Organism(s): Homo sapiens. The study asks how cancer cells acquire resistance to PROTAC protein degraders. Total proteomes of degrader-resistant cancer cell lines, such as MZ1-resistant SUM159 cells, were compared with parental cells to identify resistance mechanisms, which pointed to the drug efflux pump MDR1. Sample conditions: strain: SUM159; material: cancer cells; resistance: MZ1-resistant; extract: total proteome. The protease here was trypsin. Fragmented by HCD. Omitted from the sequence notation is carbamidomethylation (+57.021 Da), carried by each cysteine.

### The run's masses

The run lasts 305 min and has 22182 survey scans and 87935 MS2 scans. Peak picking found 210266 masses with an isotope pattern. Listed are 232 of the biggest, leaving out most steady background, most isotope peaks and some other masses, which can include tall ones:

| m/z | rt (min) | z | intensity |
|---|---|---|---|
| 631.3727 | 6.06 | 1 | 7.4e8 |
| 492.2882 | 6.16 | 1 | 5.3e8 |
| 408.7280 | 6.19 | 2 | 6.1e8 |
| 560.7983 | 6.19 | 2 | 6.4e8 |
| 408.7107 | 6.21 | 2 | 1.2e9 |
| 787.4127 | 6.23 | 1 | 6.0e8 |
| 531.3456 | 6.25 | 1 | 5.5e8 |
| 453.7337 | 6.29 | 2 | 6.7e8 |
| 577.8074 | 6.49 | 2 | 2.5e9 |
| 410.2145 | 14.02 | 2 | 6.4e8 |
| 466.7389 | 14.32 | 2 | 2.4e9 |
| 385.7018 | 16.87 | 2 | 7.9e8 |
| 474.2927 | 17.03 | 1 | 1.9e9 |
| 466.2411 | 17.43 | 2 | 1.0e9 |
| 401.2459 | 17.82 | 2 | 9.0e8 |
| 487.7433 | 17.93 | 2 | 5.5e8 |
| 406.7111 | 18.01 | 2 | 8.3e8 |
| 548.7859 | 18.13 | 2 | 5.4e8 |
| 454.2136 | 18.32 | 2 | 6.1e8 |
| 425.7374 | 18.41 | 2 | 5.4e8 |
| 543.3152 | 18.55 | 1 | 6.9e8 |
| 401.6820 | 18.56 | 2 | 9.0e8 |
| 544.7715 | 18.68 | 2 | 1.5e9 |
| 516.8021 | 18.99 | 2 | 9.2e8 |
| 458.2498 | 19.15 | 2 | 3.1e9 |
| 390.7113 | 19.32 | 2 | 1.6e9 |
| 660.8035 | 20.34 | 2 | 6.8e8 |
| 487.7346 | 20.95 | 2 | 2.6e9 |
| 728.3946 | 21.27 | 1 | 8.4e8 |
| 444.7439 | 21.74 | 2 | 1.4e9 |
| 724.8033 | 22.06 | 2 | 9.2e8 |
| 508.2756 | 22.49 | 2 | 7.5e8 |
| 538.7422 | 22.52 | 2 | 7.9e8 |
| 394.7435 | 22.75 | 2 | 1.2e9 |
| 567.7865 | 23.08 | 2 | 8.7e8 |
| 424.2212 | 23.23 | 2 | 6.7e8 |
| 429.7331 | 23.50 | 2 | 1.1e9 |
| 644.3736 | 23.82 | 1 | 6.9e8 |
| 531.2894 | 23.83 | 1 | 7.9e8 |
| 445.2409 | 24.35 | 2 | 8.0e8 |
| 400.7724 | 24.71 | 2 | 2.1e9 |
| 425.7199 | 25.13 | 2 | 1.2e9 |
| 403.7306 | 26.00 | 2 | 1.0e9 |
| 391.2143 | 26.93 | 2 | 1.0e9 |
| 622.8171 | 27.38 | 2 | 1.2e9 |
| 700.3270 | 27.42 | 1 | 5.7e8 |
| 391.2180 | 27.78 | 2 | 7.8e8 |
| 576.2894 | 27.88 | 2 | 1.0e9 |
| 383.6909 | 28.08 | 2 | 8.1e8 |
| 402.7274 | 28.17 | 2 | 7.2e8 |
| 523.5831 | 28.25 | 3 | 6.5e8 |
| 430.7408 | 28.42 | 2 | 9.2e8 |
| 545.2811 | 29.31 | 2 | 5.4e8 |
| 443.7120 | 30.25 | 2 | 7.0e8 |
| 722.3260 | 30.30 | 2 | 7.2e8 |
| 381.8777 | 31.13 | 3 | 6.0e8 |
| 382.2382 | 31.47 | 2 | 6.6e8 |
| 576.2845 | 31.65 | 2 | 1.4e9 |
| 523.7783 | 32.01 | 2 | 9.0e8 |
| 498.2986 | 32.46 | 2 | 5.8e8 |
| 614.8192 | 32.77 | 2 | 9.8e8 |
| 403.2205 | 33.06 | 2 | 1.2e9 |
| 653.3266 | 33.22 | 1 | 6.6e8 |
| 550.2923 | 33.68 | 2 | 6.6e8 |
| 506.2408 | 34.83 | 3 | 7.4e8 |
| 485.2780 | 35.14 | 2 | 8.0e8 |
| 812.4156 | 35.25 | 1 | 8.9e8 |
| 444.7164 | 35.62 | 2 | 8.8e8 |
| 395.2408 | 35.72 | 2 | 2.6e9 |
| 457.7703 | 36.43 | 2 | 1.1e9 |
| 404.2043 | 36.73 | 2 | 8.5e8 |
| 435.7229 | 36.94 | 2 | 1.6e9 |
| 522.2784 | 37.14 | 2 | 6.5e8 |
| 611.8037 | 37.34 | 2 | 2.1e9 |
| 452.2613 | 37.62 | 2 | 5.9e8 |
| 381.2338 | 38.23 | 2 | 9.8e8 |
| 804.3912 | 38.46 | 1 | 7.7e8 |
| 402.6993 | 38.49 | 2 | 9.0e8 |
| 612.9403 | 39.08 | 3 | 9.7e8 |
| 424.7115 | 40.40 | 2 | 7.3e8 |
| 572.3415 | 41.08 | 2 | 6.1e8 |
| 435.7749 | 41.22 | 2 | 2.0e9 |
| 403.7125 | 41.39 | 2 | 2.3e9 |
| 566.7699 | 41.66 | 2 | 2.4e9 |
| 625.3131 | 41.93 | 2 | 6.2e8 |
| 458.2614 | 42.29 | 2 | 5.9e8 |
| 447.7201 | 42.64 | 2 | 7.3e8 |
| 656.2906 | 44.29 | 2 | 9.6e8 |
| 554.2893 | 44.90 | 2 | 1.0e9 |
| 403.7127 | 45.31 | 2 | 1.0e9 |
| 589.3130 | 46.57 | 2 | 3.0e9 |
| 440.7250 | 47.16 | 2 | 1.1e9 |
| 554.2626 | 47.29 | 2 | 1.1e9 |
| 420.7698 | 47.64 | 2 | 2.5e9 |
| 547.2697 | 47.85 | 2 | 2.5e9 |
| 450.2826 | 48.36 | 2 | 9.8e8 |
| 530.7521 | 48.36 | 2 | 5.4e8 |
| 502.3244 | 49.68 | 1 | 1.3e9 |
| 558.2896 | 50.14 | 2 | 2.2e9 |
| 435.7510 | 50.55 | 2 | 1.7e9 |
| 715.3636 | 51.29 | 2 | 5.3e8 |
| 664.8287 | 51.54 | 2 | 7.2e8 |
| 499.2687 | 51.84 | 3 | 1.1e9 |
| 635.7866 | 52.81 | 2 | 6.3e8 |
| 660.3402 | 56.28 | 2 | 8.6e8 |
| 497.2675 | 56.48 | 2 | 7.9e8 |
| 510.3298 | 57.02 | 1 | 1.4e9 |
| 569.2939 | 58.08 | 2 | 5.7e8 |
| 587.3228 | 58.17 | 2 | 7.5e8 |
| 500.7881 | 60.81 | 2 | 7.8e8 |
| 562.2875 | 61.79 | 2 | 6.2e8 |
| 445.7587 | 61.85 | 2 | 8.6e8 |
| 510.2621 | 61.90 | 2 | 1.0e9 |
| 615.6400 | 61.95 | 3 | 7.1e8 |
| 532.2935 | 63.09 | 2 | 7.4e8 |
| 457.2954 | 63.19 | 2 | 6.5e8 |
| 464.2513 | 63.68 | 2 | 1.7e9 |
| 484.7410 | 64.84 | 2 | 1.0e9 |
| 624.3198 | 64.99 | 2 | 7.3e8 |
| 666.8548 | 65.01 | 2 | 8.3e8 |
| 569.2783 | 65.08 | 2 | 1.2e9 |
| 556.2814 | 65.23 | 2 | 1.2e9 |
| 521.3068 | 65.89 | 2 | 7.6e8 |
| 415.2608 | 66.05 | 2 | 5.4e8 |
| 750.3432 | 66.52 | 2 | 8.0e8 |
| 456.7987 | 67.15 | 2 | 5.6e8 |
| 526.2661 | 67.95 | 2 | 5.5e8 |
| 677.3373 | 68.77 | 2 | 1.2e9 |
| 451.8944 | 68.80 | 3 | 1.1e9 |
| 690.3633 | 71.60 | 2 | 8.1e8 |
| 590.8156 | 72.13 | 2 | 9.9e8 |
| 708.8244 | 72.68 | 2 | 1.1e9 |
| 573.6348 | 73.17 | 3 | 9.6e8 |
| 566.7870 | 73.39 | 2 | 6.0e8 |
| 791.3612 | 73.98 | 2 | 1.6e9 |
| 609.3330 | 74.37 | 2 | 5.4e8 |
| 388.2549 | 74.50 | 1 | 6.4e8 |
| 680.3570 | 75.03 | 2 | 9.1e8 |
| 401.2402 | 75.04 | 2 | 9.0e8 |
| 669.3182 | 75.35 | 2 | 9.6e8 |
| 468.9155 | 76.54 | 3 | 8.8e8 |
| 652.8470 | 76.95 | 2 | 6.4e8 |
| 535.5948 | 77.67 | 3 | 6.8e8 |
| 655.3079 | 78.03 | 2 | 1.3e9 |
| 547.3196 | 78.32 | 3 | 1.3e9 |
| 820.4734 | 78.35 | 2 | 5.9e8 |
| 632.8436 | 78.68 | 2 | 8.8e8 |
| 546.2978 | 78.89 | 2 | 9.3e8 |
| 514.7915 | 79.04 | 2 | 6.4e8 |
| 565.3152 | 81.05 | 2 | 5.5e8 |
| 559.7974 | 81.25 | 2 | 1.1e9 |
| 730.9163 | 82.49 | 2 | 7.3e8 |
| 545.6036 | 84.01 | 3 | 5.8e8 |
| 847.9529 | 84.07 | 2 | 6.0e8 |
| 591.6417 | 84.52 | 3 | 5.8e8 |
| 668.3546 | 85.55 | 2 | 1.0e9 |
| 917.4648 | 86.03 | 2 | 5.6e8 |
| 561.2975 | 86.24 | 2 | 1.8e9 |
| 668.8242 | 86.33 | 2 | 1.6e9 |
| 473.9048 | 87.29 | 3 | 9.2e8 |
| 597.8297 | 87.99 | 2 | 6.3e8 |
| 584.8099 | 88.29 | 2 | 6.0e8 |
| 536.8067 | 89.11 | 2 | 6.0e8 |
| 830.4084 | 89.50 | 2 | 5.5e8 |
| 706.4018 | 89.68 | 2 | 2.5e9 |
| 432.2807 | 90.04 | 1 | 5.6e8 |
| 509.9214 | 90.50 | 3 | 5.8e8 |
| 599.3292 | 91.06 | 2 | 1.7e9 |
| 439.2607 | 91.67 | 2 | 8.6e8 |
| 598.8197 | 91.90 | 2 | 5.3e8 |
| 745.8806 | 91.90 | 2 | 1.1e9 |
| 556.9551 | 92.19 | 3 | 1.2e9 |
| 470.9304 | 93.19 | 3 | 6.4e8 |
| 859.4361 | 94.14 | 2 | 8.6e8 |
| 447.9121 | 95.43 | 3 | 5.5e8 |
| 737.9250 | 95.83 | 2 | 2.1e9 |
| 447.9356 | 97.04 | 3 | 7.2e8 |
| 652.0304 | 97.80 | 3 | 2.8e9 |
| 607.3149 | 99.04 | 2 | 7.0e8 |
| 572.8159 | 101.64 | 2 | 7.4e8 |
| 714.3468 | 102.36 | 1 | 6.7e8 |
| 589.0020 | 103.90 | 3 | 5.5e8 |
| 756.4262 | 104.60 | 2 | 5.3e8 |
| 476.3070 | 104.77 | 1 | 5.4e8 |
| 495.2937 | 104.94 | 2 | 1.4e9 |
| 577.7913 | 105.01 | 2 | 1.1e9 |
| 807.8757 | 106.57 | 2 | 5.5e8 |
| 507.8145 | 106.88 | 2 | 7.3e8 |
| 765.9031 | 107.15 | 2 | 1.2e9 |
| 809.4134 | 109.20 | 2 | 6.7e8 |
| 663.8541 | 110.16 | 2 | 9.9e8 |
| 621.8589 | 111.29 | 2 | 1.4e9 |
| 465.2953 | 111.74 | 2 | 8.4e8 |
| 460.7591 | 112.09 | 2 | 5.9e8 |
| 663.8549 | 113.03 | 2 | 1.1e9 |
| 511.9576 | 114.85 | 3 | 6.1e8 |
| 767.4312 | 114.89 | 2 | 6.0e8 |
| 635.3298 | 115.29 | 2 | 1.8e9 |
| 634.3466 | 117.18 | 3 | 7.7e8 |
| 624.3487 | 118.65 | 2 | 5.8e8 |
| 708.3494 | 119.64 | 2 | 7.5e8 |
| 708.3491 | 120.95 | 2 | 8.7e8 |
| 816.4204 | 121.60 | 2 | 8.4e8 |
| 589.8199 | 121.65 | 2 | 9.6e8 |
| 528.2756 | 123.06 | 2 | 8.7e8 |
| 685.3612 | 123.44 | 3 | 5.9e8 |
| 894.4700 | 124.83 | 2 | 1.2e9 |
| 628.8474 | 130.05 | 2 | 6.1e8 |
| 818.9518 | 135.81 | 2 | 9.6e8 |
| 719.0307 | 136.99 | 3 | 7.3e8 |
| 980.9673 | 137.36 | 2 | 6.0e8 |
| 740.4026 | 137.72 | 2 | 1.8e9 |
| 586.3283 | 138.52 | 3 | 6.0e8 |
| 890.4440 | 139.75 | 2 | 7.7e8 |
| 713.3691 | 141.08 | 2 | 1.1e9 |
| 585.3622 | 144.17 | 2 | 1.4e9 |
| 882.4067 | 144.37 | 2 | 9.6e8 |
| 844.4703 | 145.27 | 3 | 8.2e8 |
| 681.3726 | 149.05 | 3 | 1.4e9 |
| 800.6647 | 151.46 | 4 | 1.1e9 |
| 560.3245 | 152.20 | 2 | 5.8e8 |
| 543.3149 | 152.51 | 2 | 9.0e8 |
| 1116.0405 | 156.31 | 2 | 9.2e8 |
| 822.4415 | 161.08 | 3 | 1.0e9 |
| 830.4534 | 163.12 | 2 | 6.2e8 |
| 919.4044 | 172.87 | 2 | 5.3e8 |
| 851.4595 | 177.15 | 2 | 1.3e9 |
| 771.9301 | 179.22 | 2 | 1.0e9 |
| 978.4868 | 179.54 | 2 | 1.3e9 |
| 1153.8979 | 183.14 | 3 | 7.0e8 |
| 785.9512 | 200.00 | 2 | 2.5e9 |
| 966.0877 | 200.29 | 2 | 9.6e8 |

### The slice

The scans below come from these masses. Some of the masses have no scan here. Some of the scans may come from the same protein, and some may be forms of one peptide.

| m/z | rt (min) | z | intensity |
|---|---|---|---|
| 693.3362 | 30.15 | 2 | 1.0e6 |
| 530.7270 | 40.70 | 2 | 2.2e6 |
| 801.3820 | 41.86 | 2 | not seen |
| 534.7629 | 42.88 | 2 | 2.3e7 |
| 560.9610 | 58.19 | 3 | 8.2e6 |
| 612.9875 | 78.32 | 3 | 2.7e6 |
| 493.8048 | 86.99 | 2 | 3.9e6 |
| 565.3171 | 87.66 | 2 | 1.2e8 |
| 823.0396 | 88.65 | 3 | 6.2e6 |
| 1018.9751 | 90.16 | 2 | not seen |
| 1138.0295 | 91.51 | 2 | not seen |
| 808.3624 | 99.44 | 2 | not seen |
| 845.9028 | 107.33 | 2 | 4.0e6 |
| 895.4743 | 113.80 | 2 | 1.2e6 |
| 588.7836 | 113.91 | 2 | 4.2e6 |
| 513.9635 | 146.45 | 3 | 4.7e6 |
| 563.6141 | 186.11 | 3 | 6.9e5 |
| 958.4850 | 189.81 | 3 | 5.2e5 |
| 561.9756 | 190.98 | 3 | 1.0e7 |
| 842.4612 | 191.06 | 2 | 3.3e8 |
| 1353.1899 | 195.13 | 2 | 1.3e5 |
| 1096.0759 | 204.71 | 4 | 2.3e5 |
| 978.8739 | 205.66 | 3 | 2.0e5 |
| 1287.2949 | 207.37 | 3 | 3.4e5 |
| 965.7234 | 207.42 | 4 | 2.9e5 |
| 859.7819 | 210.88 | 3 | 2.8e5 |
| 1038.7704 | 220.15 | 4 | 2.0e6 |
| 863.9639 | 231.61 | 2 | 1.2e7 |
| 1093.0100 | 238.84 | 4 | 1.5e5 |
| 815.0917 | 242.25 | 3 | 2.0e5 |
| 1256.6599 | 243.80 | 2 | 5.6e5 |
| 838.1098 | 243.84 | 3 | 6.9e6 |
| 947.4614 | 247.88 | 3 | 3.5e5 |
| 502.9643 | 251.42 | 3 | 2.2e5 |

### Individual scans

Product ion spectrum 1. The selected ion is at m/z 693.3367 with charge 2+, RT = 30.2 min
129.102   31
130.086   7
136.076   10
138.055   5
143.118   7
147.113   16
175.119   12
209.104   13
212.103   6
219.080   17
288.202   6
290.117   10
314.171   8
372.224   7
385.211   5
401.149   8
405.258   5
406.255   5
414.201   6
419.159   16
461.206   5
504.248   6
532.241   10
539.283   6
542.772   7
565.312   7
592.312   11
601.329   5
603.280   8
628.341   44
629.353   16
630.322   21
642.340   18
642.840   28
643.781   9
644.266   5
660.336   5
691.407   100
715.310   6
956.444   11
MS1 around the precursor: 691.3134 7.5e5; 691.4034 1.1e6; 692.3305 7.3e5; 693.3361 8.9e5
Fragment annotation: 147.113: y1 +K; 565.312: y4 +RFD; 956.444: y7 +FED; 542.772: y8++ +K; 592.312: y9++ +V; 129.102: y1-H2O; 130.086: y1-NH3
Candidate: SDVKFEDRFDK [90%]

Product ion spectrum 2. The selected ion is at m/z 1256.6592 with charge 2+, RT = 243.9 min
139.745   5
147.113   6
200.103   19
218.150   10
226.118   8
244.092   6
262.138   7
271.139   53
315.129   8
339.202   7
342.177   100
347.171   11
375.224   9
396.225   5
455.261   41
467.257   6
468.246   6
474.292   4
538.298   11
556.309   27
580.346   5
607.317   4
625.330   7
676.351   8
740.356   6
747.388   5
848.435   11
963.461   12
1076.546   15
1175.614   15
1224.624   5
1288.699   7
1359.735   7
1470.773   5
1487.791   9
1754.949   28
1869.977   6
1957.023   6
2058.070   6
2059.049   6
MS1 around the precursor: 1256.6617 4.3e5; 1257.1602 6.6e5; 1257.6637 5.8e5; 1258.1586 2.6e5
Fragment annotation: 147.113: y1 +K; 262.138: y2 +D; 375.224: y3 +L; 474.292: y4 +V; 676.351: y6 +SD; 747.388: y7 +A; 848.435: y8 +T; 963.461: y9 +D; 1076.546: y10 +L; 1175.614: y11 +V; 1288.699: y12 +I; 1359.735: y13 +A; 1487.791: y14 +Q; 1754.949: y17 +PAV; 1869.977: y18 +D; 1957.023: y19 +S; 2058.070: y20 +T; 200.103: b2 +[Carbamyl]-GV; 271.139: b3 +A; 342.177: b4 +A; 455.261: b5 +L; 556.309: b6 +T; 1224.624: b13; 1470.773: y14-NH3; 538.298: b6-H2O; 625.330: b7-H2O; 740.356: b8-H2O; 396.225: internal-PAVQ; 467.257: internal-PAVQA; 580.346: internal-PAVQAI
Candidate: [Carbamyl]-GVAALTSDPAVQAIVLDTASDVLDK [90%]

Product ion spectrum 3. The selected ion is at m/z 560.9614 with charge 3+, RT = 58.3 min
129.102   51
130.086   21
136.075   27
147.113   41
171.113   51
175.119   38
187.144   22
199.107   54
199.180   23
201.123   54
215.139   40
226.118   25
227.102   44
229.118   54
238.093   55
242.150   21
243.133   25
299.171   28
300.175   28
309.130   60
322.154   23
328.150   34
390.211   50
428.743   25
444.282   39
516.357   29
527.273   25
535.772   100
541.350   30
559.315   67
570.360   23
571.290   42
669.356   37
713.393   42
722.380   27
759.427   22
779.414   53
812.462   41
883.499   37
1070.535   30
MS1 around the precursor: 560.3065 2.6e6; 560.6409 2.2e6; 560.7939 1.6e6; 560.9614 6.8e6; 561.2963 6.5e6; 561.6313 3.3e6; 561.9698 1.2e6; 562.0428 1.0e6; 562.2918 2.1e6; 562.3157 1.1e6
Fragment annotation: 147.113: y1 +K; 1070.535: y10; 535.772: y10++; 571.290: y11++ +A; 199.107: b2 +TP; 328.150: b3 +E; 129.102: y1-H2O; 130.086: y1-NH3; 390.211: y3-H2O; 171.113: a2
Candidate: TPEIVAPQSAHAAFNK [90%]

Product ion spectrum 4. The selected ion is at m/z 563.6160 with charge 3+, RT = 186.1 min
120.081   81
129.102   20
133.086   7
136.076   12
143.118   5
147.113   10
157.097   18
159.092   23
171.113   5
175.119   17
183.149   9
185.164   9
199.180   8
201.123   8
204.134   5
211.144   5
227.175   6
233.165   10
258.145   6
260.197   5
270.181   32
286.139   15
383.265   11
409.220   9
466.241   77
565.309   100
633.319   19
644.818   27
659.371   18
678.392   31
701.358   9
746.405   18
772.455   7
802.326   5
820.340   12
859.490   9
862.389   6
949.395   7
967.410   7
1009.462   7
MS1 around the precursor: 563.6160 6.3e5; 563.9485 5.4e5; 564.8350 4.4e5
Fragment annotation: nothing assigned
Candidate: unidentified

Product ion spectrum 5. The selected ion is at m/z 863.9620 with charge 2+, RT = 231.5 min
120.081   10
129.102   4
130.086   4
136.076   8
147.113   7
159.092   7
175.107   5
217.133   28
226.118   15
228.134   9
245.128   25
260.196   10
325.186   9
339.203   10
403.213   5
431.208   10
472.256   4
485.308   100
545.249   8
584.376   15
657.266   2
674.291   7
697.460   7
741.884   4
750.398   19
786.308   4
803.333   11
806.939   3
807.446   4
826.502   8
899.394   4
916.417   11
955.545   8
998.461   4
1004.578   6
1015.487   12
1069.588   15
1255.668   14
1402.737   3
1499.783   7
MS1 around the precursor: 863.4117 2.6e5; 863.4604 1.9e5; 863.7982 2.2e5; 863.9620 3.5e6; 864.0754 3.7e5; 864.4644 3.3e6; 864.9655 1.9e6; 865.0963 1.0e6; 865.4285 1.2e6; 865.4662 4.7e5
Fragment annotation: 147.113: y1 +K; 260.196: y2 +I; 485.308: y4 +PQ; 584.376: y5 +V; 697.460: y6 +I; 826.502: y7 +E; 955.545: y8 +E; 1069.588: y9 +N; 1255.668: y10 +W; 1402.737: y11 +F; 1499.783: y12 +P; 750.398: y12++; 806.939: y13++ +L; 228.134: b2 +[Carbamyl]-AL; 325.186: b3 +P; 472.256: b4 +F; 129.102: y1-H2O; 130.086: y1-NH3; 741.884: y12-NH3++; 217.133: internal-PF-CO; 226.118: internal-PQ; 245.128: internal-PF; 339.203: internal-PQI; 431.208: internal-PFW; 545.249: internal-PFWN; 674.291: internal-PFWNE; 803.333: internal-PFWNEE; 120.081: immonium F; 159.092: immonium W; 807.446: y13++ isotope
Candidate: [Carbamyl]-ALPFWNEEIVPQIK [85%]

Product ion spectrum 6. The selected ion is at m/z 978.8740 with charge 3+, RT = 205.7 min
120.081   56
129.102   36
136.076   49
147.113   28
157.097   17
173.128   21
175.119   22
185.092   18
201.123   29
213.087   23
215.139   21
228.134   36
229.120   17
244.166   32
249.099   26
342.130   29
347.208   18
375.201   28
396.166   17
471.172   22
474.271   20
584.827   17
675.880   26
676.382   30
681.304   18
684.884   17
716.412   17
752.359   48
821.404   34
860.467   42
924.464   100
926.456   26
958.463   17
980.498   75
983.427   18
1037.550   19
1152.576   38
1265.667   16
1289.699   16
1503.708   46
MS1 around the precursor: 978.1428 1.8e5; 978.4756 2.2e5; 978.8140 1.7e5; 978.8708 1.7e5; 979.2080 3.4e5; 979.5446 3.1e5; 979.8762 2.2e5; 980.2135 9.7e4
Fragment annotation: 147.113: y1 +K; 244.166: y2 +P; 924.464: y8; 1037.550: y9 +I; 1152.576: y10 +D; 1265.667: y11 +L; 157.097: b2 +VG; 228.134: b3 +A; 375.201: b4 +F; 474.271: b5 +V; 716.412: b7 +NK; 584.827: b11++; 684.884: b13++ +VT; 860.467: y8-CH4SO; 675.880: b13-H2O++; 129.102: a2; 347.208: a4; 173.128: internal-VT-CO; 201.123: internal-VT; 215.139: internal-TL; 229.120: internal-LD; 681.304: internal-PFAM[Oxidation]FA; 120.081: immonium F; 676.382: b13-H2O++ isotope
Candidate: VGAFVNKPINQVTLTSLDIPFAM[Oxidation]FAPK [90%]
Probable co-eluting peptide: DPEEQGDIVVALYPYDGIHPDDLSFK [z=3] - 213.087: b2; 342.130: b3; 471.172: b4; 821.404: y7; 958.463: y8; 983.427: b9; 1503.708: y13

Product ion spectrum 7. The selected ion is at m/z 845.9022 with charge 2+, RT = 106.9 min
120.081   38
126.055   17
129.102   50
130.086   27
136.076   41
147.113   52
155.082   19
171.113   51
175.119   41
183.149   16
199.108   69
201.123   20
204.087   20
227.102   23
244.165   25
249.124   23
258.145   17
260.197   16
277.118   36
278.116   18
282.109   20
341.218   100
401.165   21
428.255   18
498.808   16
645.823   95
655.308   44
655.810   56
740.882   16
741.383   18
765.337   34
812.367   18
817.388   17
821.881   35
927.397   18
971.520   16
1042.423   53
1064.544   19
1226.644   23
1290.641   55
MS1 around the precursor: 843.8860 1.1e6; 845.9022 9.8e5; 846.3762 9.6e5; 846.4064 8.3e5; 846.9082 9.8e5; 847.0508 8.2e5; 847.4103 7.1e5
Fragment annotation: 147.113: y1 +K; 244.165: y2 +P; 341.218: y3 +P; 428.255: y4 +S; 1064.544: y9; 1290.641: y11 +PE; 645.823: y11++; 401.165: b4; 129.102: y1-H2O; 130.086: y1-NH3; 1226.644: y11-CH4SO; 282.109: b3-H2O; 120.081: immonium F
Candidate: DSPTPETFQM[Oxidation]LSPPK [90%]

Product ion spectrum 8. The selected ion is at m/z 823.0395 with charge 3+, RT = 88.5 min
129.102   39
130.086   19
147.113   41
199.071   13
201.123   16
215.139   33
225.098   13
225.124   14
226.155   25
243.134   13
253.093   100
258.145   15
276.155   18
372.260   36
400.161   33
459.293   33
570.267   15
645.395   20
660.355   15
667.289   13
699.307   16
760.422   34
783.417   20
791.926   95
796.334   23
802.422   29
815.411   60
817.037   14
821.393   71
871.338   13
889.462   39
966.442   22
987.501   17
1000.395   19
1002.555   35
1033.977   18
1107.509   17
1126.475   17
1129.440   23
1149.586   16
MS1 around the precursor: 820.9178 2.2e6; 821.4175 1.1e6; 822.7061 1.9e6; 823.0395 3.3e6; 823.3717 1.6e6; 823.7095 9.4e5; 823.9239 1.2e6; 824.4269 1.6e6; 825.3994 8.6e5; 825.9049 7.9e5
Fragment annotation: 147.113: y1 +K; 372.260: y3 +PK; 459.293: y4 +S; 645.395: y6 +SV; 760.422: y7 +D; 889.462: y8 +E; 1002.555: y9 +L; 1149.586: y10 +M[Oxidation]; 1033.977: y19++; 1107.509: y20++ +F; 253.093: b2 +DH; 400.161: b3 +F; 570.267: b5 +GL; 699.307: b6 +E; 1000.395: b9 +GDE; 1129.440: b10 +E; 129.102: y1-H2O; 130.086: y1-NH3; 225.098: a2; 215.139: internal-LE-CO; 225.124: internal-LE-H2O; 226.155: internal-PK; 243.134: internal-LE
Candidate: DHFGLEGDEESTM[Oxidation]LEDSVSPKK as its M+1 isotope [99%]

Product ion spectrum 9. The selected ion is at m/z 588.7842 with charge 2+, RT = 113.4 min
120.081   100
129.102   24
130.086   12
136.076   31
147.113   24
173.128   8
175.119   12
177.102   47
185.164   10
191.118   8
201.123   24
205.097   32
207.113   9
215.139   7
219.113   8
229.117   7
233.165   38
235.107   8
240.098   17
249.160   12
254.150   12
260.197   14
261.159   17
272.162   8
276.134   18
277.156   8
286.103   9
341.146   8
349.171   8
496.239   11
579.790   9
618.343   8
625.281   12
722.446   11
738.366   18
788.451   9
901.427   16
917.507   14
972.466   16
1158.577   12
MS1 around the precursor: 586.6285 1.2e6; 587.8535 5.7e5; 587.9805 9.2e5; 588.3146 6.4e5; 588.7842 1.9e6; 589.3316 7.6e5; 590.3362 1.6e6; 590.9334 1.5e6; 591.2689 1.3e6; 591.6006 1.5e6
Fragment annotation: 147.113: y1 +K; 349.171: y3 +SD; 496.239: y4 +F; 625.281: y5 +E; 738.366: y6 +I; 901.427: y7 +Y; 972.466: y8 +A; 205.097: b2 +GF; 276.134: b3 +A; 129.102: y1-H2O; 130.086: y1-NH3; 177.102: a2; 191.118: internal-FA-CO; 207.113: internal-AY-CO; 219.113: internal-FA; 235.107: internal-AY; 249.160: internal-YI-CO; 277.156: internal-YI; 120.081: immonium F; 136.076: immonium Y
Candidate: GFAYIEFSDK [99%]

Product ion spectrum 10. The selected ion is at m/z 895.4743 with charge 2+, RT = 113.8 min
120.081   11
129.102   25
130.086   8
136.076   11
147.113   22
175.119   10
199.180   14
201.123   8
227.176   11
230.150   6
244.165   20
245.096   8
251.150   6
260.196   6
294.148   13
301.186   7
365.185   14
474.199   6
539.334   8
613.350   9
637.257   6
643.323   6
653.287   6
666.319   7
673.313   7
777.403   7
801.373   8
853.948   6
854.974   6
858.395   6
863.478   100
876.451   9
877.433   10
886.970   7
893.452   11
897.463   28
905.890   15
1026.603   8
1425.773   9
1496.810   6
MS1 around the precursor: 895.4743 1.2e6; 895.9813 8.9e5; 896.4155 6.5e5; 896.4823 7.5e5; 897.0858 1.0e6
Fragment annotation: 147.113: y1 +K; 294.148: y2 +M[Oxidation]; 365.185: y3 +A; 1026.603: b10; 613.350: b12++ +QA; 1425.773: b14 +AE; 1496.810: b15 +A; 129.102: y1-H2O; 130.086: y1-NH3; 230.150: y2-CH4SO; 301.186: y3-CH4SO; 863.478: p-CH4SO++; 886.970: p-NH3++
Candidate: RVAGSVTELIQAAEAM[Oxidation]K [90%]

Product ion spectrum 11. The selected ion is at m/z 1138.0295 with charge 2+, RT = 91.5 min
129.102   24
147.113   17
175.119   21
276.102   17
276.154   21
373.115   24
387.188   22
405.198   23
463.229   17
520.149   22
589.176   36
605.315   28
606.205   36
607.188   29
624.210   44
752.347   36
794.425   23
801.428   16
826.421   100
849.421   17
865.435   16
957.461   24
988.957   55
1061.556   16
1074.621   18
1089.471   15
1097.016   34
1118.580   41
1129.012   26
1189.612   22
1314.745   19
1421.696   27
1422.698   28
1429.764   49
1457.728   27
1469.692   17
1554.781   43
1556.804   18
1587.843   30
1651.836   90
Fragment annotation: 147.113: y1 +K; 276.154: y2 +E; 405.198: y3 +E; 605.315: y5 +SI; 752.347: y6 +M[Oxidation]; 865.435: y7 +I; 1061.556: y9 +PV; 1118.580: y10 +G; 1189.612: y11 +A; 1457.728: y14 +PGN; 1554.781: y15 +P; 1651.836: y16 +P; 826.421: y16++; 624.210: b5; 129.102: y1-H2O; 387.188: y3-H2O; 1587.843: y16-CH4SO; 794.425: y16-CH4SO++; 520.149: b4-NH3; 606.205: b5-H2O; 607.188: b5-NH3; 1129.012: p-H2O++; 463.229: internal-PPPGN
Candidate: QMNM[Dioxidation]SPPPGNAGPVIM[Oxidation]SIEEK [65%]; else QM[Dioxidation]NMSPPPGNAGPVIM[Oxidation]SIEEK [20%]
The fragments leave the site open.

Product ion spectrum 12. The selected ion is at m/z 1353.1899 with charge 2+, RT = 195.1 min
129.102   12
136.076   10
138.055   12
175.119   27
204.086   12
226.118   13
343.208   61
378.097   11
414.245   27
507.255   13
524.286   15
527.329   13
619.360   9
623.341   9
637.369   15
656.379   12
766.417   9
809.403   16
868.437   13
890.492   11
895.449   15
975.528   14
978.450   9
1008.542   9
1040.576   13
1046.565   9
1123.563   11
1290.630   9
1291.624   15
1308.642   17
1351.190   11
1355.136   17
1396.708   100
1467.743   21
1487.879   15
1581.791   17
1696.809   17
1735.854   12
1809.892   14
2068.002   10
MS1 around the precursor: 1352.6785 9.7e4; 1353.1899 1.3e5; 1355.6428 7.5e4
Fragment annotation: 175.119: y1 +R; 343.208: y3 +PA; 414.245: y4 +A; 527.329: y5 +L; 656.379: y6 +E; 1040.576: y10; 1396.708: y14; 1467.743: y15 +A; 1581.791: y16 +N; 1696.809: y17 +D; 1809.892: y18 +L; 2068.002: y20 +EE; 524.286: b6; 637.369: b7 +L; 766.417: b8 +E; 895.449: b9 +E; 1008.542: b10 +L; 1123.563: b11 +D; 1308.642: b13 +NA; 507.255: b6-NH3; 619.360: b7-H2O; 1290.630: b13-H2O; 1291.624: b13-NH3; 226.118: internal-PQ
Candidate: GAGPQLLEELDNAPGSDAAELELAPAR as its M+1 isotope [99%]

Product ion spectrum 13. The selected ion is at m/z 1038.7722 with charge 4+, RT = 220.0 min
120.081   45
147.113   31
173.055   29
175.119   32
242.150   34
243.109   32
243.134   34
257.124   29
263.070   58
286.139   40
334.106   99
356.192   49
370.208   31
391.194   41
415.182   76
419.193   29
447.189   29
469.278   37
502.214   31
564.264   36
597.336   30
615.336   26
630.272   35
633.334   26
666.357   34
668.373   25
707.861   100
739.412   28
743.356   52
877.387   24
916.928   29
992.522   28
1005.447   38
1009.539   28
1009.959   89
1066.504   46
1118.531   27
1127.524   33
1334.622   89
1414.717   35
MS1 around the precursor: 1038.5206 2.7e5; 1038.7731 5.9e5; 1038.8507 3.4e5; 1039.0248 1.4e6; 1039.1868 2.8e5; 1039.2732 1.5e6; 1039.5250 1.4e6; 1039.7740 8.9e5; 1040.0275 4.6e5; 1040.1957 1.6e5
Fragment annotation: 147.113: y1 +K; 1414.717: y12; 707.861: y12++; 916.928: y16++; 1009.959: y18++ +GE; 1066.504: y19++ +I; 243.109: b2 +QN; 356.192: b3 +L; 469.278: b4 +L; 597.336: b5 +Q; 668.373: b6 +A; 739.412: b7 +A; 1009.539: b10 +GNV; 992.522: b10-NH3; 257.124: internal-GQA; 370.208: internal-LQQ; 447.189: internal-DALM[Oxidation]; 120.081: immonium F
Candidate: QNLLQAAGNVGQASGELLQQIGESDTDPHFQDALM[Oxidation]QLAK [85%]

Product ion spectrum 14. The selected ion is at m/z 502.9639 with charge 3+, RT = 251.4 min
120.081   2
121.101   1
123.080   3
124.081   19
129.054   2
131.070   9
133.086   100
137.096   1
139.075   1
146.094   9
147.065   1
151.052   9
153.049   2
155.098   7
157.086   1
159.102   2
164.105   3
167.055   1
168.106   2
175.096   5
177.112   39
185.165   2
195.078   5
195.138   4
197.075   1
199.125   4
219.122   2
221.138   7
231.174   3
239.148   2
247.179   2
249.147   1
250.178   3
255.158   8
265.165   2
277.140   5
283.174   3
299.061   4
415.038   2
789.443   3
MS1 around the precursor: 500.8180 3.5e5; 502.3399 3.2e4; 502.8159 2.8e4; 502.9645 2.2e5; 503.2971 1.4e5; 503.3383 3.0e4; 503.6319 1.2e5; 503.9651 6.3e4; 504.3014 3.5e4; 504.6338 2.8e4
Fragment annotation: nothing assigned
Candidate: no confident match

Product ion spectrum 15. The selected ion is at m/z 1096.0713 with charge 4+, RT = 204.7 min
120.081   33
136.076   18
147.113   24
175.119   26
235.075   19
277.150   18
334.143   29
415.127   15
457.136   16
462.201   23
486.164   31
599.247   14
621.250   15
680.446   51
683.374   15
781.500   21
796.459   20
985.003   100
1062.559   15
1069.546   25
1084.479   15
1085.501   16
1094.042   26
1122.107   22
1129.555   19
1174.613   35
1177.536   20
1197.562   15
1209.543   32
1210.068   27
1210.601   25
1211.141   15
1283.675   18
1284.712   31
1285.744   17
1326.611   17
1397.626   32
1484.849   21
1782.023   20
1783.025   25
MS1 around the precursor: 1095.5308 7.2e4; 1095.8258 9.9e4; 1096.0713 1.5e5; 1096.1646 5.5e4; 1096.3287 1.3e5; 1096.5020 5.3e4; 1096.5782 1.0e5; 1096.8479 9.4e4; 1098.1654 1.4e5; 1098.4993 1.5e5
Fragment annotation: 147.113: y1 +K; 1069.546: y18++; 1174.613: y20++ +PI; 1283.675: y22++ +FA; 683.374: b7; 796.459: b8 +I; 120.081: immonium F; 136.076: immonium Y
Candidate: LAGLEQAILSPGQNSGNYFAPIPLEDHAENKVDILEM[Oxidation]LQK as its M+2 isotope [50%]

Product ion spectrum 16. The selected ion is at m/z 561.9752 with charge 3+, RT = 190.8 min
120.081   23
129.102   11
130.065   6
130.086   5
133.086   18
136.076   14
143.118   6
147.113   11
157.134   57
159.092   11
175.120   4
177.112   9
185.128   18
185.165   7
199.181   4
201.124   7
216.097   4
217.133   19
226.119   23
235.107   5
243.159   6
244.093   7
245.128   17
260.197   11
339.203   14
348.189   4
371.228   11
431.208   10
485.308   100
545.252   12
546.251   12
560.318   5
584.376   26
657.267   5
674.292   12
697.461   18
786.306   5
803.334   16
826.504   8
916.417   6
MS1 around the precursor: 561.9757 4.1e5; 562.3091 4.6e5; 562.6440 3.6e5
Relative to scan 5, the neutral mass is about 43.01 Da lighter. Recurring here: that scan's y1, y2, y4, y5, y6 and y7. Moved by the same mass: scan 5's b2 to 185.128.
Fragment annotation: 147.113: y1 +K; 260.197: y2 +I; 485.308: y4 +PQ; 243.159: y4++; 584.376: y5 +V; 697.461: y6 +I; 826.504: y7 +E; 185.128: b2 +AL; 129.102: y1-H2O; 130.086: y1-NH3; 371.228: y3-NH3; 157.134: a2; 216.097: internal-NE-CO; 217.133: internal-PF-CO; 226.119: internal-PQ; 244.093: internal-NE; 245.128: internal-PF; 339.203: internal-PQI; 431.208: internal-PFW; 545.252: internal-PFWN; 674.292: internal-PFWNE; 803.334: internal-PFWNEE; 120.081: immonium F; 159.092: immonium W
Candidate: ALPFWNEEIVPQIK [99%]

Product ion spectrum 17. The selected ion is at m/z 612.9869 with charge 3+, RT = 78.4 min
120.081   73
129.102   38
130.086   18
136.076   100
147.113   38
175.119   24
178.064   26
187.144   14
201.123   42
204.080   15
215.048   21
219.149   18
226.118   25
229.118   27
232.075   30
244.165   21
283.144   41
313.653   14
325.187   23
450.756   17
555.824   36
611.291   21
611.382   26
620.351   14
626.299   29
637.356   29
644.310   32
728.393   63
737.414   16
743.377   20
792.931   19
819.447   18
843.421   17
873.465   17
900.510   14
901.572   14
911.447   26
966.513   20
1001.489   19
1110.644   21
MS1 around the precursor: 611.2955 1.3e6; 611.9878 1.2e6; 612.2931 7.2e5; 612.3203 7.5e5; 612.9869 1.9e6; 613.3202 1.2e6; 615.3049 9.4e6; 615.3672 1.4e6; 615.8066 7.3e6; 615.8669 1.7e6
Fragment annotation: 147.113: y1 +K; 819.447: y7; 966.513: y8 +F; 644.310: b7; 743.377: b8 +V; 129.102: y1-H2O; 130.086: y1-NH3; 626.299: b7-H2O; 313.653: b7-H2O++; 120.081: immonium F
Candidate: TRGGGQSVQFTDIETLK [90%]

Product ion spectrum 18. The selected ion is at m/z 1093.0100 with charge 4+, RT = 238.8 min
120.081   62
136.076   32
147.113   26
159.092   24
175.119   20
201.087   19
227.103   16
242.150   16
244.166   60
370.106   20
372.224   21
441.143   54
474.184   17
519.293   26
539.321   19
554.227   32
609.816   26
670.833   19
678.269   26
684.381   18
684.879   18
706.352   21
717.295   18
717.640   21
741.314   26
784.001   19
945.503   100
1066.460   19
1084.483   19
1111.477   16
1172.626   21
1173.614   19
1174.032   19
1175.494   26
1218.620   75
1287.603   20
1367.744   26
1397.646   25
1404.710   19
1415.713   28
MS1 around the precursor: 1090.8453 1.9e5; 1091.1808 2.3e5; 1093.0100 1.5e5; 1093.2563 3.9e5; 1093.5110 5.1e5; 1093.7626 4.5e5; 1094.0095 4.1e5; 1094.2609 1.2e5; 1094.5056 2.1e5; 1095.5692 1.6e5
Fragment annotation: 147.113: y1 +K; 244.166: y2 +P; 372.224: y4 +GA; 519.293: y5 +F; 945.503: y9; 1172.626: y11 +NL; 1415.713: y13 +NE; 1175.494: b21++; 120.081: immonium F
Candidate: QQM[Oxidation]AEEM[Oxidation]VEAAGEDERELAAEMAAAFLNENLPESIFGAPK [45%]; else QQMAEEM[Oxidation]VEAAGEDERELAAEM[Oxidation]AAAFLNENLPESIFGAPK [10%]; else QQM[Oxidation]AEEMVEAAGEDERELAAEM[Oxidation]AAAFLNENLPESIFGAPK [5%]
The fragments leave the site open.

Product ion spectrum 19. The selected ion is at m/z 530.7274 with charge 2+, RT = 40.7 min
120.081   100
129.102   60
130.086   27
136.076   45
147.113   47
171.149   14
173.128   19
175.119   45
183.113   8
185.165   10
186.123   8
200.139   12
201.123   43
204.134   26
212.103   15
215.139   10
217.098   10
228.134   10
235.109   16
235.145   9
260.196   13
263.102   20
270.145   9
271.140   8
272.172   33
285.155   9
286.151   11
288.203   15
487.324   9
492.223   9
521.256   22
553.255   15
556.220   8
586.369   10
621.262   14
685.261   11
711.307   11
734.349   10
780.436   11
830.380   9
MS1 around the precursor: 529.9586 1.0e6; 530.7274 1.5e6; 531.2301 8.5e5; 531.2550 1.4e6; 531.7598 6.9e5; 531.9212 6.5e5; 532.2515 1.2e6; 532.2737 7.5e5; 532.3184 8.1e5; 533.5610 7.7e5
Fragment annotation: 175.119: y1 +R; 556.220: y4 +M[Oxidation]SM[Oxidation]; 685.261: y5 +E; 263.102: b2 +FD; 492.223: y4-CH4SO; 621.262: y5-CH4SO; 734.349: y6-CH4SO; 235.109: a2; 120.081: immonium F
Candidate: FDIEM[Oxidation]SM[Oxidation]R [99%]

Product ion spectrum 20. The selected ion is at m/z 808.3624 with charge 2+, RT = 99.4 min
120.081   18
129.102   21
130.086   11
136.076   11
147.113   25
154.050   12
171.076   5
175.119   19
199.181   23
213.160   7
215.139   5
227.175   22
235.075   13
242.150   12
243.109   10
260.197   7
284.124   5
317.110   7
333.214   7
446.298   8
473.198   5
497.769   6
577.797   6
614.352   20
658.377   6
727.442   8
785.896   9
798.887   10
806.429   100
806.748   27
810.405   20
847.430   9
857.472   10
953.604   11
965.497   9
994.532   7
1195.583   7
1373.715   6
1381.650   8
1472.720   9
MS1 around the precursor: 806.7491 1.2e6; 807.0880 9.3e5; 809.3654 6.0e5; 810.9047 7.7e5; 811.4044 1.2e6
Fragment annotation: 147.113: y1 +K; 260.197: y2 +L; 965.497: y9; 1195.583: y11 +TE; 1381.650: y13 +GE; 235.075: b2 +SM[Oxidation]; 129.102: y1-H2O; 130.086: y1-NH3; 171.076: b2-CH4SO; 120.081: immonium F
Candidate: SM[Oxidation]GETESGDAFLDLK [90%]

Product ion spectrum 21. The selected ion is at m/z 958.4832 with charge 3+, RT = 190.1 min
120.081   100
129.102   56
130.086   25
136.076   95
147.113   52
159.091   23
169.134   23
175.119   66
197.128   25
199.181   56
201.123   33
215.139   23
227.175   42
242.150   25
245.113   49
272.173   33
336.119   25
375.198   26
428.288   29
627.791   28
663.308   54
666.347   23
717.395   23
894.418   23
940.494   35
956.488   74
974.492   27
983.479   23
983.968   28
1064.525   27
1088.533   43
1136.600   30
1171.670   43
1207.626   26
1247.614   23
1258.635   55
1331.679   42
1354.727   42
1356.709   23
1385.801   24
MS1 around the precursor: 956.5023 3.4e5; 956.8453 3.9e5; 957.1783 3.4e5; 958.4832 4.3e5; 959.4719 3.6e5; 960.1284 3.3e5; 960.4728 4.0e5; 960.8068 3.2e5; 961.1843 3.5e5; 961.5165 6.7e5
Fragment annotation: 147.113: y1 +K; 201.123: b2 +SI; 627.791: b11++; 663.308: b12++ +A; 983.479: b18++; 129.102: y1-H2O; 130.086: y1-NH3; 120.081: immonium F; 136.076: immonium Y
Candidate: SISHYHETLGEALQ[Deamidated]GVELEFSGLDIK [35%]; else SISHYHETLGEALQGVELEFSGLDIK as its M+1 isotope [20%]
The 1 Da shift has two readings: isotope or deamidation.

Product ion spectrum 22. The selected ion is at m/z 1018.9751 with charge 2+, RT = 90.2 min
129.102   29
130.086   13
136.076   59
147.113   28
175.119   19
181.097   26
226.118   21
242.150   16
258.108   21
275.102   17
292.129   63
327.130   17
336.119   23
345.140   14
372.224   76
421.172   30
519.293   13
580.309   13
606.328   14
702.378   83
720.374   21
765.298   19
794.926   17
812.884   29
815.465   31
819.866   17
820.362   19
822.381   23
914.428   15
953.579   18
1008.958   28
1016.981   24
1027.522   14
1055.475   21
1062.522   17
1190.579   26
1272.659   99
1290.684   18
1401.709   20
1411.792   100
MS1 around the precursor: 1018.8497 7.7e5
Fragment annotation: 147.113: y1 +K; 372.224: y3 +PQ; 519.293: y4 +F; 606.328: y5 +S; 720.374: y6 +N; 1062.522: y9 +NEV; 1272.659: y11 +PL; 1401.709: y12 +E; 292.129: b2 +YQ; 421.172: b3 +E; 765.298: b6 +SQE; 129.102: y1-H2O; 130.086: y1-NH3; 275.102: b2-NH3; 226.118: internal-PQ; 258.108: internal-QE; 327.130: internal-QES-H2O; 345.140: internal-QES; 136.076: immonium Y
Candidate: YQESQEPLNEVNSFPQK [90%]

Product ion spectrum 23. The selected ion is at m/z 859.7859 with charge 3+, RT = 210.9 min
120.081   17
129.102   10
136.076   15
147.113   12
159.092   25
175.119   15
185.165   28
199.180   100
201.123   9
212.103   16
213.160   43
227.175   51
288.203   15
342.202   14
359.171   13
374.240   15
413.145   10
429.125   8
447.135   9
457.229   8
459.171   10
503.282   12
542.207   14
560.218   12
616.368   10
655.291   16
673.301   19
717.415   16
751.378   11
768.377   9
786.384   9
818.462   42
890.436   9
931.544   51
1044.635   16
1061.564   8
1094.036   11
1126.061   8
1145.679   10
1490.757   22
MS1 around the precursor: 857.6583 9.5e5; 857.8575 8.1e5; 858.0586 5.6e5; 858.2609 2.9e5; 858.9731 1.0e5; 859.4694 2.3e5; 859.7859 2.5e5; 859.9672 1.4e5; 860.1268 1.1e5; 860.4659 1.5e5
Fragment annotation: nothing assigned
Candidate: no confident match

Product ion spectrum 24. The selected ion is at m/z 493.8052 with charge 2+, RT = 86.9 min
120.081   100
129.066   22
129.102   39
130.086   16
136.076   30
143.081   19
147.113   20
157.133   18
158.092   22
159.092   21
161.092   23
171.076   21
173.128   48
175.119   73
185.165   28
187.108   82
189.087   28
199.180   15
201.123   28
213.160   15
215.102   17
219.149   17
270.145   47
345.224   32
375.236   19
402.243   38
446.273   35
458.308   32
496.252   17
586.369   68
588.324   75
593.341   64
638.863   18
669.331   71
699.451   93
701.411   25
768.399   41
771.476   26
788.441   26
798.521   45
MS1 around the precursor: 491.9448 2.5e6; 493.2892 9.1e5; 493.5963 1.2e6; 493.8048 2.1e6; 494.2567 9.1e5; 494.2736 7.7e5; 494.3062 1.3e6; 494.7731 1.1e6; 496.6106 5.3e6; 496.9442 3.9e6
Fragment annotation: 175.119: y1 +R; 345.224: y3 +GI; 458.308: y4 +L; 586.369: y5 +Q; 699.451: y6 +L; 798.521: y7 +V; 189.087: b2 +ST; 158.092: y1-NH3; 171.076: b2-H2O; 270.145: b3-H2O; 161.092: a2
Candidate: STVLQLGIR [99%]

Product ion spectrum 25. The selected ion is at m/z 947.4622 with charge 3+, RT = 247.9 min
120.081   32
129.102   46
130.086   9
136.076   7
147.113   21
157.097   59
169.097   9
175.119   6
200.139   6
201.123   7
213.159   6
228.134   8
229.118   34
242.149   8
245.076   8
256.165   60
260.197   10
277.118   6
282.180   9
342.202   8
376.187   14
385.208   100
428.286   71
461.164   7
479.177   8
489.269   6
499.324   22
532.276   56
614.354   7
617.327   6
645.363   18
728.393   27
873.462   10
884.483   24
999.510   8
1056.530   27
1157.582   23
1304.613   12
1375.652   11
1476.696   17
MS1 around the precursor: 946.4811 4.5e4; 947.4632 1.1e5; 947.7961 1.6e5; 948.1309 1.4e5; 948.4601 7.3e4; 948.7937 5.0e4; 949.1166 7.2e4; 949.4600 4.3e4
Fragment annotation: 147.113: y1 +K; 260.197: y2 +L; 428.286: y4 +PA; 499.324: y5 +A; 614.354: y6 +D; 728.393: y7 +N; 884.483: y9 +GV; 999.510: y10 +D; 1056.530: y11 +G; 1157.582: y12 +T; 1304.613: y13 +M[Oxidation]; 1375.652: y14 +A; 1476.696: y15 +T; 157.097: b1 +[Carbamyl]-I; 256.165: b2 +V; 385.208: b3 +E; 532.276: b4 +F; 645.363: b5 +L; 130.086: y1-NH3; 129.102: a1; 169.097: internal-AP; 201.123: internal-VE-CO; 229.118: internal-VE; 242.149: internal-LQ; 245.076: internal-DE; 277.118: internal-EF; 282.180: internal-PAL; 376.187: internal-VEF; 479.177: internal-SFDE; 489.269: internal-VEFL; 120.081: immonium F
Candidate: [Carbamyl]-IVEFLQSFDEITAM[Oxidation]TGDGVNDAPALK [90%]

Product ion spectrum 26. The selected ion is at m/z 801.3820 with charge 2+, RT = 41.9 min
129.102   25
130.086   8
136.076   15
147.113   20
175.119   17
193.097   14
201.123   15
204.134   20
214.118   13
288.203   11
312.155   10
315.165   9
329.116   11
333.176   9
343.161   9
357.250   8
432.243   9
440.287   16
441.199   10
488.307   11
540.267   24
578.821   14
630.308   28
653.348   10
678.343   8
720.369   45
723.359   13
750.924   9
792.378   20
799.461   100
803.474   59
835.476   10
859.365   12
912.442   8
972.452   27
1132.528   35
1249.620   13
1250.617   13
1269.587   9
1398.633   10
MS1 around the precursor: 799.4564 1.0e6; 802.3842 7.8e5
Fragment annotation: 147.113: y1 +K; 204.134: y2 +G; 333.176: y3 +E; 630.308: y6 +PAE; 859.365: b7; 972.452: b8 +L; 1269.587: b11 +PAE; 1398.633: b12 +E; 129.102: y1-H2O; 130.086: y1-NH3; 315.165: y3-H2O; 792.378: p-H2O++
Candidate: ERWGSNELPAEEGK [90%]

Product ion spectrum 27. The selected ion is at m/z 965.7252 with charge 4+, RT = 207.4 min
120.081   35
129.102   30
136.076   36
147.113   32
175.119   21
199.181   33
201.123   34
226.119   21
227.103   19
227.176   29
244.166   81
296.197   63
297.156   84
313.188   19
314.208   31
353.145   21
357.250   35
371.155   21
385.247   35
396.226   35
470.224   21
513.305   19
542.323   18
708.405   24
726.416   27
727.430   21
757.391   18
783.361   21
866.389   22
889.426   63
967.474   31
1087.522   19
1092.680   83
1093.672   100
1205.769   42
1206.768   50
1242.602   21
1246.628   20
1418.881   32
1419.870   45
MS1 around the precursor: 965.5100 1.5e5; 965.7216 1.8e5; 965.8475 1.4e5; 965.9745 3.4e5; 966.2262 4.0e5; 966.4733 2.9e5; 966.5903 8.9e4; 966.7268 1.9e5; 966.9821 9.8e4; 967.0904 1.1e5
Fragment annotation: 147.113: y1 +K; 866.389: y8; 783.361: y14++; 1087.522: y20++; 227.176: b2 +II; 314.208: b3 +S; 542.323: b5 +LD; 726.416: b7 +PS; 1242.602: b11; 129.102: y1-H2O; 296.197: b3-H2O; 708.405: b7-H2O; 199.181: a2; 297.156: internal-PAQ; 313.188: internal-QAL
Candidate: IISLDPSDCLQPLSM[Oxidation]QALPAQPESLCIVEM[Oxidation]GGTEK [90%]

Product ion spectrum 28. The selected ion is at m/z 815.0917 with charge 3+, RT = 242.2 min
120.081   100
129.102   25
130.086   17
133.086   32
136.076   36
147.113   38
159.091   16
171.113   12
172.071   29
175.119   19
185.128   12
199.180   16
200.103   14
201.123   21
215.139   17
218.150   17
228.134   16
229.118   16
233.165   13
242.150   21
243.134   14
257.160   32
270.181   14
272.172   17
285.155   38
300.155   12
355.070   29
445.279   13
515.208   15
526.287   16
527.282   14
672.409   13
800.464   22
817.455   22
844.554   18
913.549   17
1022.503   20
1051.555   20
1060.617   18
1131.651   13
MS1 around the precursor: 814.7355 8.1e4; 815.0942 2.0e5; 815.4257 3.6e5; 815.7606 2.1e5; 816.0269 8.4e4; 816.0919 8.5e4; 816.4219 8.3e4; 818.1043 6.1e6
Fragment annotation: 147.113: y1 +K; 218.150: y2 +A; 445.279: y4 +NL; 672.409: y6 +NL; 800.464: y7 +Q; 913.549: y8 +I; 1060.617: y9 +F; 1131.651: y10 +A; 172.071: b2 +[Carbamyl]-GA; 285.155: b3 +I; 515.208: b5 +DD; 129.102: y1-H2O; 130.086: y1-NH3; 201.123: y2-NH3; 257.160: a3; 185.128: internal-AI; 215.139: internal-EL-CO; 228.134: internal-NL; 229.118: internal-ID; 242.150: internal-LQ; 243.134: internal-EL; 300.155: internal-AID; 120.081: immonium F
Candidate: [Carbamyl]-GAIDDLQQGELEAFIQNLNLAK [85%]

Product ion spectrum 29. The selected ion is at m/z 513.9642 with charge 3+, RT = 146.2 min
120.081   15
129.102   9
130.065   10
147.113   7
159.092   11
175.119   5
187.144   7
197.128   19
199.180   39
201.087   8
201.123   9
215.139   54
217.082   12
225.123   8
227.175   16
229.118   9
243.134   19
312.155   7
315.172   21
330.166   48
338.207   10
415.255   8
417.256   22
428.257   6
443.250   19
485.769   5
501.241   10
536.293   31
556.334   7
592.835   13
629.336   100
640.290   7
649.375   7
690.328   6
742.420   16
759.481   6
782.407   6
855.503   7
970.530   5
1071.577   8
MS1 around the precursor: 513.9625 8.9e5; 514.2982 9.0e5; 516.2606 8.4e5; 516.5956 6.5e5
Fragment annotation: 147.113: y1 +K; 417.256: y3 +NR; 629.336: y5 +PD; 315.172: y5++; 742.420: y6 +L; 855.503: y7 +L; 428.257: y7++; 970.530: y8 +D; 485.769: y8++; 1071.577: y9 +T; 536.293: y9++; 592.835: y10++ +I; 649.375: y11++ +L; 243.134: b2 +EL; 129.102: y1-H2O; 225.123: b2-H2O; 338.207: b3-H2O; 215.139: a2; 199.180: internal-LL-CO; 201.123: internal-DL-CO; 217.082: internal-TD; 227.175: internal-LL; 229.118: internal-DL; 312.155: internal-ITD-H2O; 330.166: internal-ITD; 443.250: internal-LITD
Candidate: ELLITDLLPDNRK [99%]

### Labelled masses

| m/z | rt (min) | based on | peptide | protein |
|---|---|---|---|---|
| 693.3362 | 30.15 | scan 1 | SDVKFEDRFDK | TM9SF3 |
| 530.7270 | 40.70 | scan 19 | FDIEM[Oxidation]SM[Oxidation]R | NLN |
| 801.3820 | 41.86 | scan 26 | ERWGSNELPAEEGK | ATP2A2 |
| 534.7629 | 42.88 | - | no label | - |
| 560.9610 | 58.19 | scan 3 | TPEIVAPQSAHAAFNK | SGPL1 |
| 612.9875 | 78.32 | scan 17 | TRGGGQSVQFTDIETLK | KIF23 |
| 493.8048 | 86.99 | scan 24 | STVLQLGIR | VRK2 |
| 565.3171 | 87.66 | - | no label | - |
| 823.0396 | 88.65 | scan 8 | DHFGLEGDEESTM[Oxidation]LEDSVSPKK as its M+1 isotope | TLN1 |
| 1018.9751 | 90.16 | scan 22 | YQESQEPLNEVNSFPQK | VRK2 |
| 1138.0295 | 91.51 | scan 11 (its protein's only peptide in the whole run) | QMNM[Dioxidation]SPPPGNAGPVIM[Oxidation]SIEEK (site uncertain) | PABPN1 (or a close relative) (rests on one peptide) |
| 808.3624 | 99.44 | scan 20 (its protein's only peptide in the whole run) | SM[Oxidation]GETESGDAFLDLK | EIF4ENIF1 (rests on one peptide) |
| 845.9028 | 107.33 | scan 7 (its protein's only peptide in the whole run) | DSPTPETFQM[Oxidation]LSPPK | PLOD2 (or a close relative) (rests on one peptide) |
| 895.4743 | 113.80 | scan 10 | RVAGSVTELIQAAEAM[Oxidation]K | TLN1 |
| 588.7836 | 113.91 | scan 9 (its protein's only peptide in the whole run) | GFAYIEFSDK | PABPN1 (or a close relative) (rests on one peptide) |
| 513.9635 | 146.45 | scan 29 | ELLITDLLPDNRK | CEBPZ |
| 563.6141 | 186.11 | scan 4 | no label | - |
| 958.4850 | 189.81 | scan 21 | SISHYHETLGEALQ[Deamidated]GVELEFSGLDIK (only a guess) | TM9SF3, if the peptide is right |
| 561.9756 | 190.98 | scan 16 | ALPFWNEEIVPQIK | PGAM1 (or a close relative) |
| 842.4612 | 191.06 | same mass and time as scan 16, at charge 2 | ALPFWNEEIVPQIK | PGAM1 (or a close relative) |
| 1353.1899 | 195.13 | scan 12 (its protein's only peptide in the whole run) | GAGPQLLEELDNAPGSDAAELELAPAR as its M+1 isotope | ZNHIT2 (rests on one peptide) |
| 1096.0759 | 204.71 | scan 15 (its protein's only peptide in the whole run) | LAGLEQAILSPGQNSGNYFAPIPLEDHAENKVDILEM[Oxidation]LQK as its M+2 isotope (only a guess) | EIF4ENIF1, if the peptide is right (rests on one peptide) |
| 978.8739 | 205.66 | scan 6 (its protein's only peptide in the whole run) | VGAFVNKPINQVTLTSLDIPFAM[Oxidation]FAPK | ATG13 (rests on one peptide) |
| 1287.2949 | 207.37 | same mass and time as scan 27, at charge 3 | IISLDPSDCLQPLSM[Oxidation]QALPAQPESLCIVEM[Oxidation]GGTEK | SF3B3 |
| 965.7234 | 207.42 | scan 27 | IISLDPSDCLQPLSM[Oxidation]QALPAQPESLCIVEM[Oxidation]GGTEK | SF3B3 |
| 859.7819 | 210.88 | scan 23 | no label | - |
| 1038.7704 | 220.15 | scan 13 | QNLLQAAGNVGQASGELLQQIGESDTDPHFQDALM[Oxidation]QLAK | TLN1 |
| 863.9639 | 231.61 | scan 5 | [Carbamyl]-ALPFWNEEIVPQIK | PGAM1 (or a close relative) |
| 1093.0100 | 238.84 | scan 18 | QQM[Oxidation]AEEM[Oxidation]VEAAGEDERELAAEMAAAFLNENLPESIFGAPK (only a guess) | SF3B3, if the peptide is right |
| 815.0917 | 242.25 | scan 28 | [Carbamyl]-GAIDDLQQGELEAFIQNLNLAK | CEBPZ |
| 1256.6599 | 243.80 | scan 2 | [Carbamyl]-GVAALTSDPAVQAIVLDTASDVLDK | TLN1 |
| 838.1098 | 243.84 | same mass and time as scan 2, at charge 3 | [Carbamyl]-GVAALTSDPAVQAIVLDTASDVLDK | TLN1 |
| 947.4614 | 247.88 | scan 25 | [Carbamyl]-IVEFLQSFDEITAM[Oxidation]TGDGVNDAPALK | ATP2A2 |
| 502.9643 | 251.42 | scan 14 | no label | - |

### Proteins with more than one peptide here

- Scans 2, 8, 10 and 13: 4 peptides of Talin-1 (TLN1, Q9Y490). These scans cover residues 407-428, 635-673, 1137-1161 and 2275-2291 of its 2541 residues.
- Scans 9 and 11: 2 peptides of Polyadenylate-binding protein 2 (PABPN1, Q86U42). These scans cover residues 146-166 and 214-223 of its 306 residues. Each could also come from a close relative.
- Scans 22 and 24: 2 peptides of Serine/threonine-protein kinase VRK2 (VRK2, Q86Y07). These scans cover residues 141-149 and 403-419 of its 508 residues.
- Scans 25 and 26: 2 peptides of Sarcoplasmic/endoplasmic reticulum calcium ATPase 2 (ATP2A2, P16615). These scans cover residues 34-47 and 686-711 of its 1042 residues.
- Scans 28 and 29: 2 peptides of CCAAT/enhancer-binding protein zeta (CEBPZ, Q03701). These scans cover residues 74-95 and 291-303 of its 1054 residues.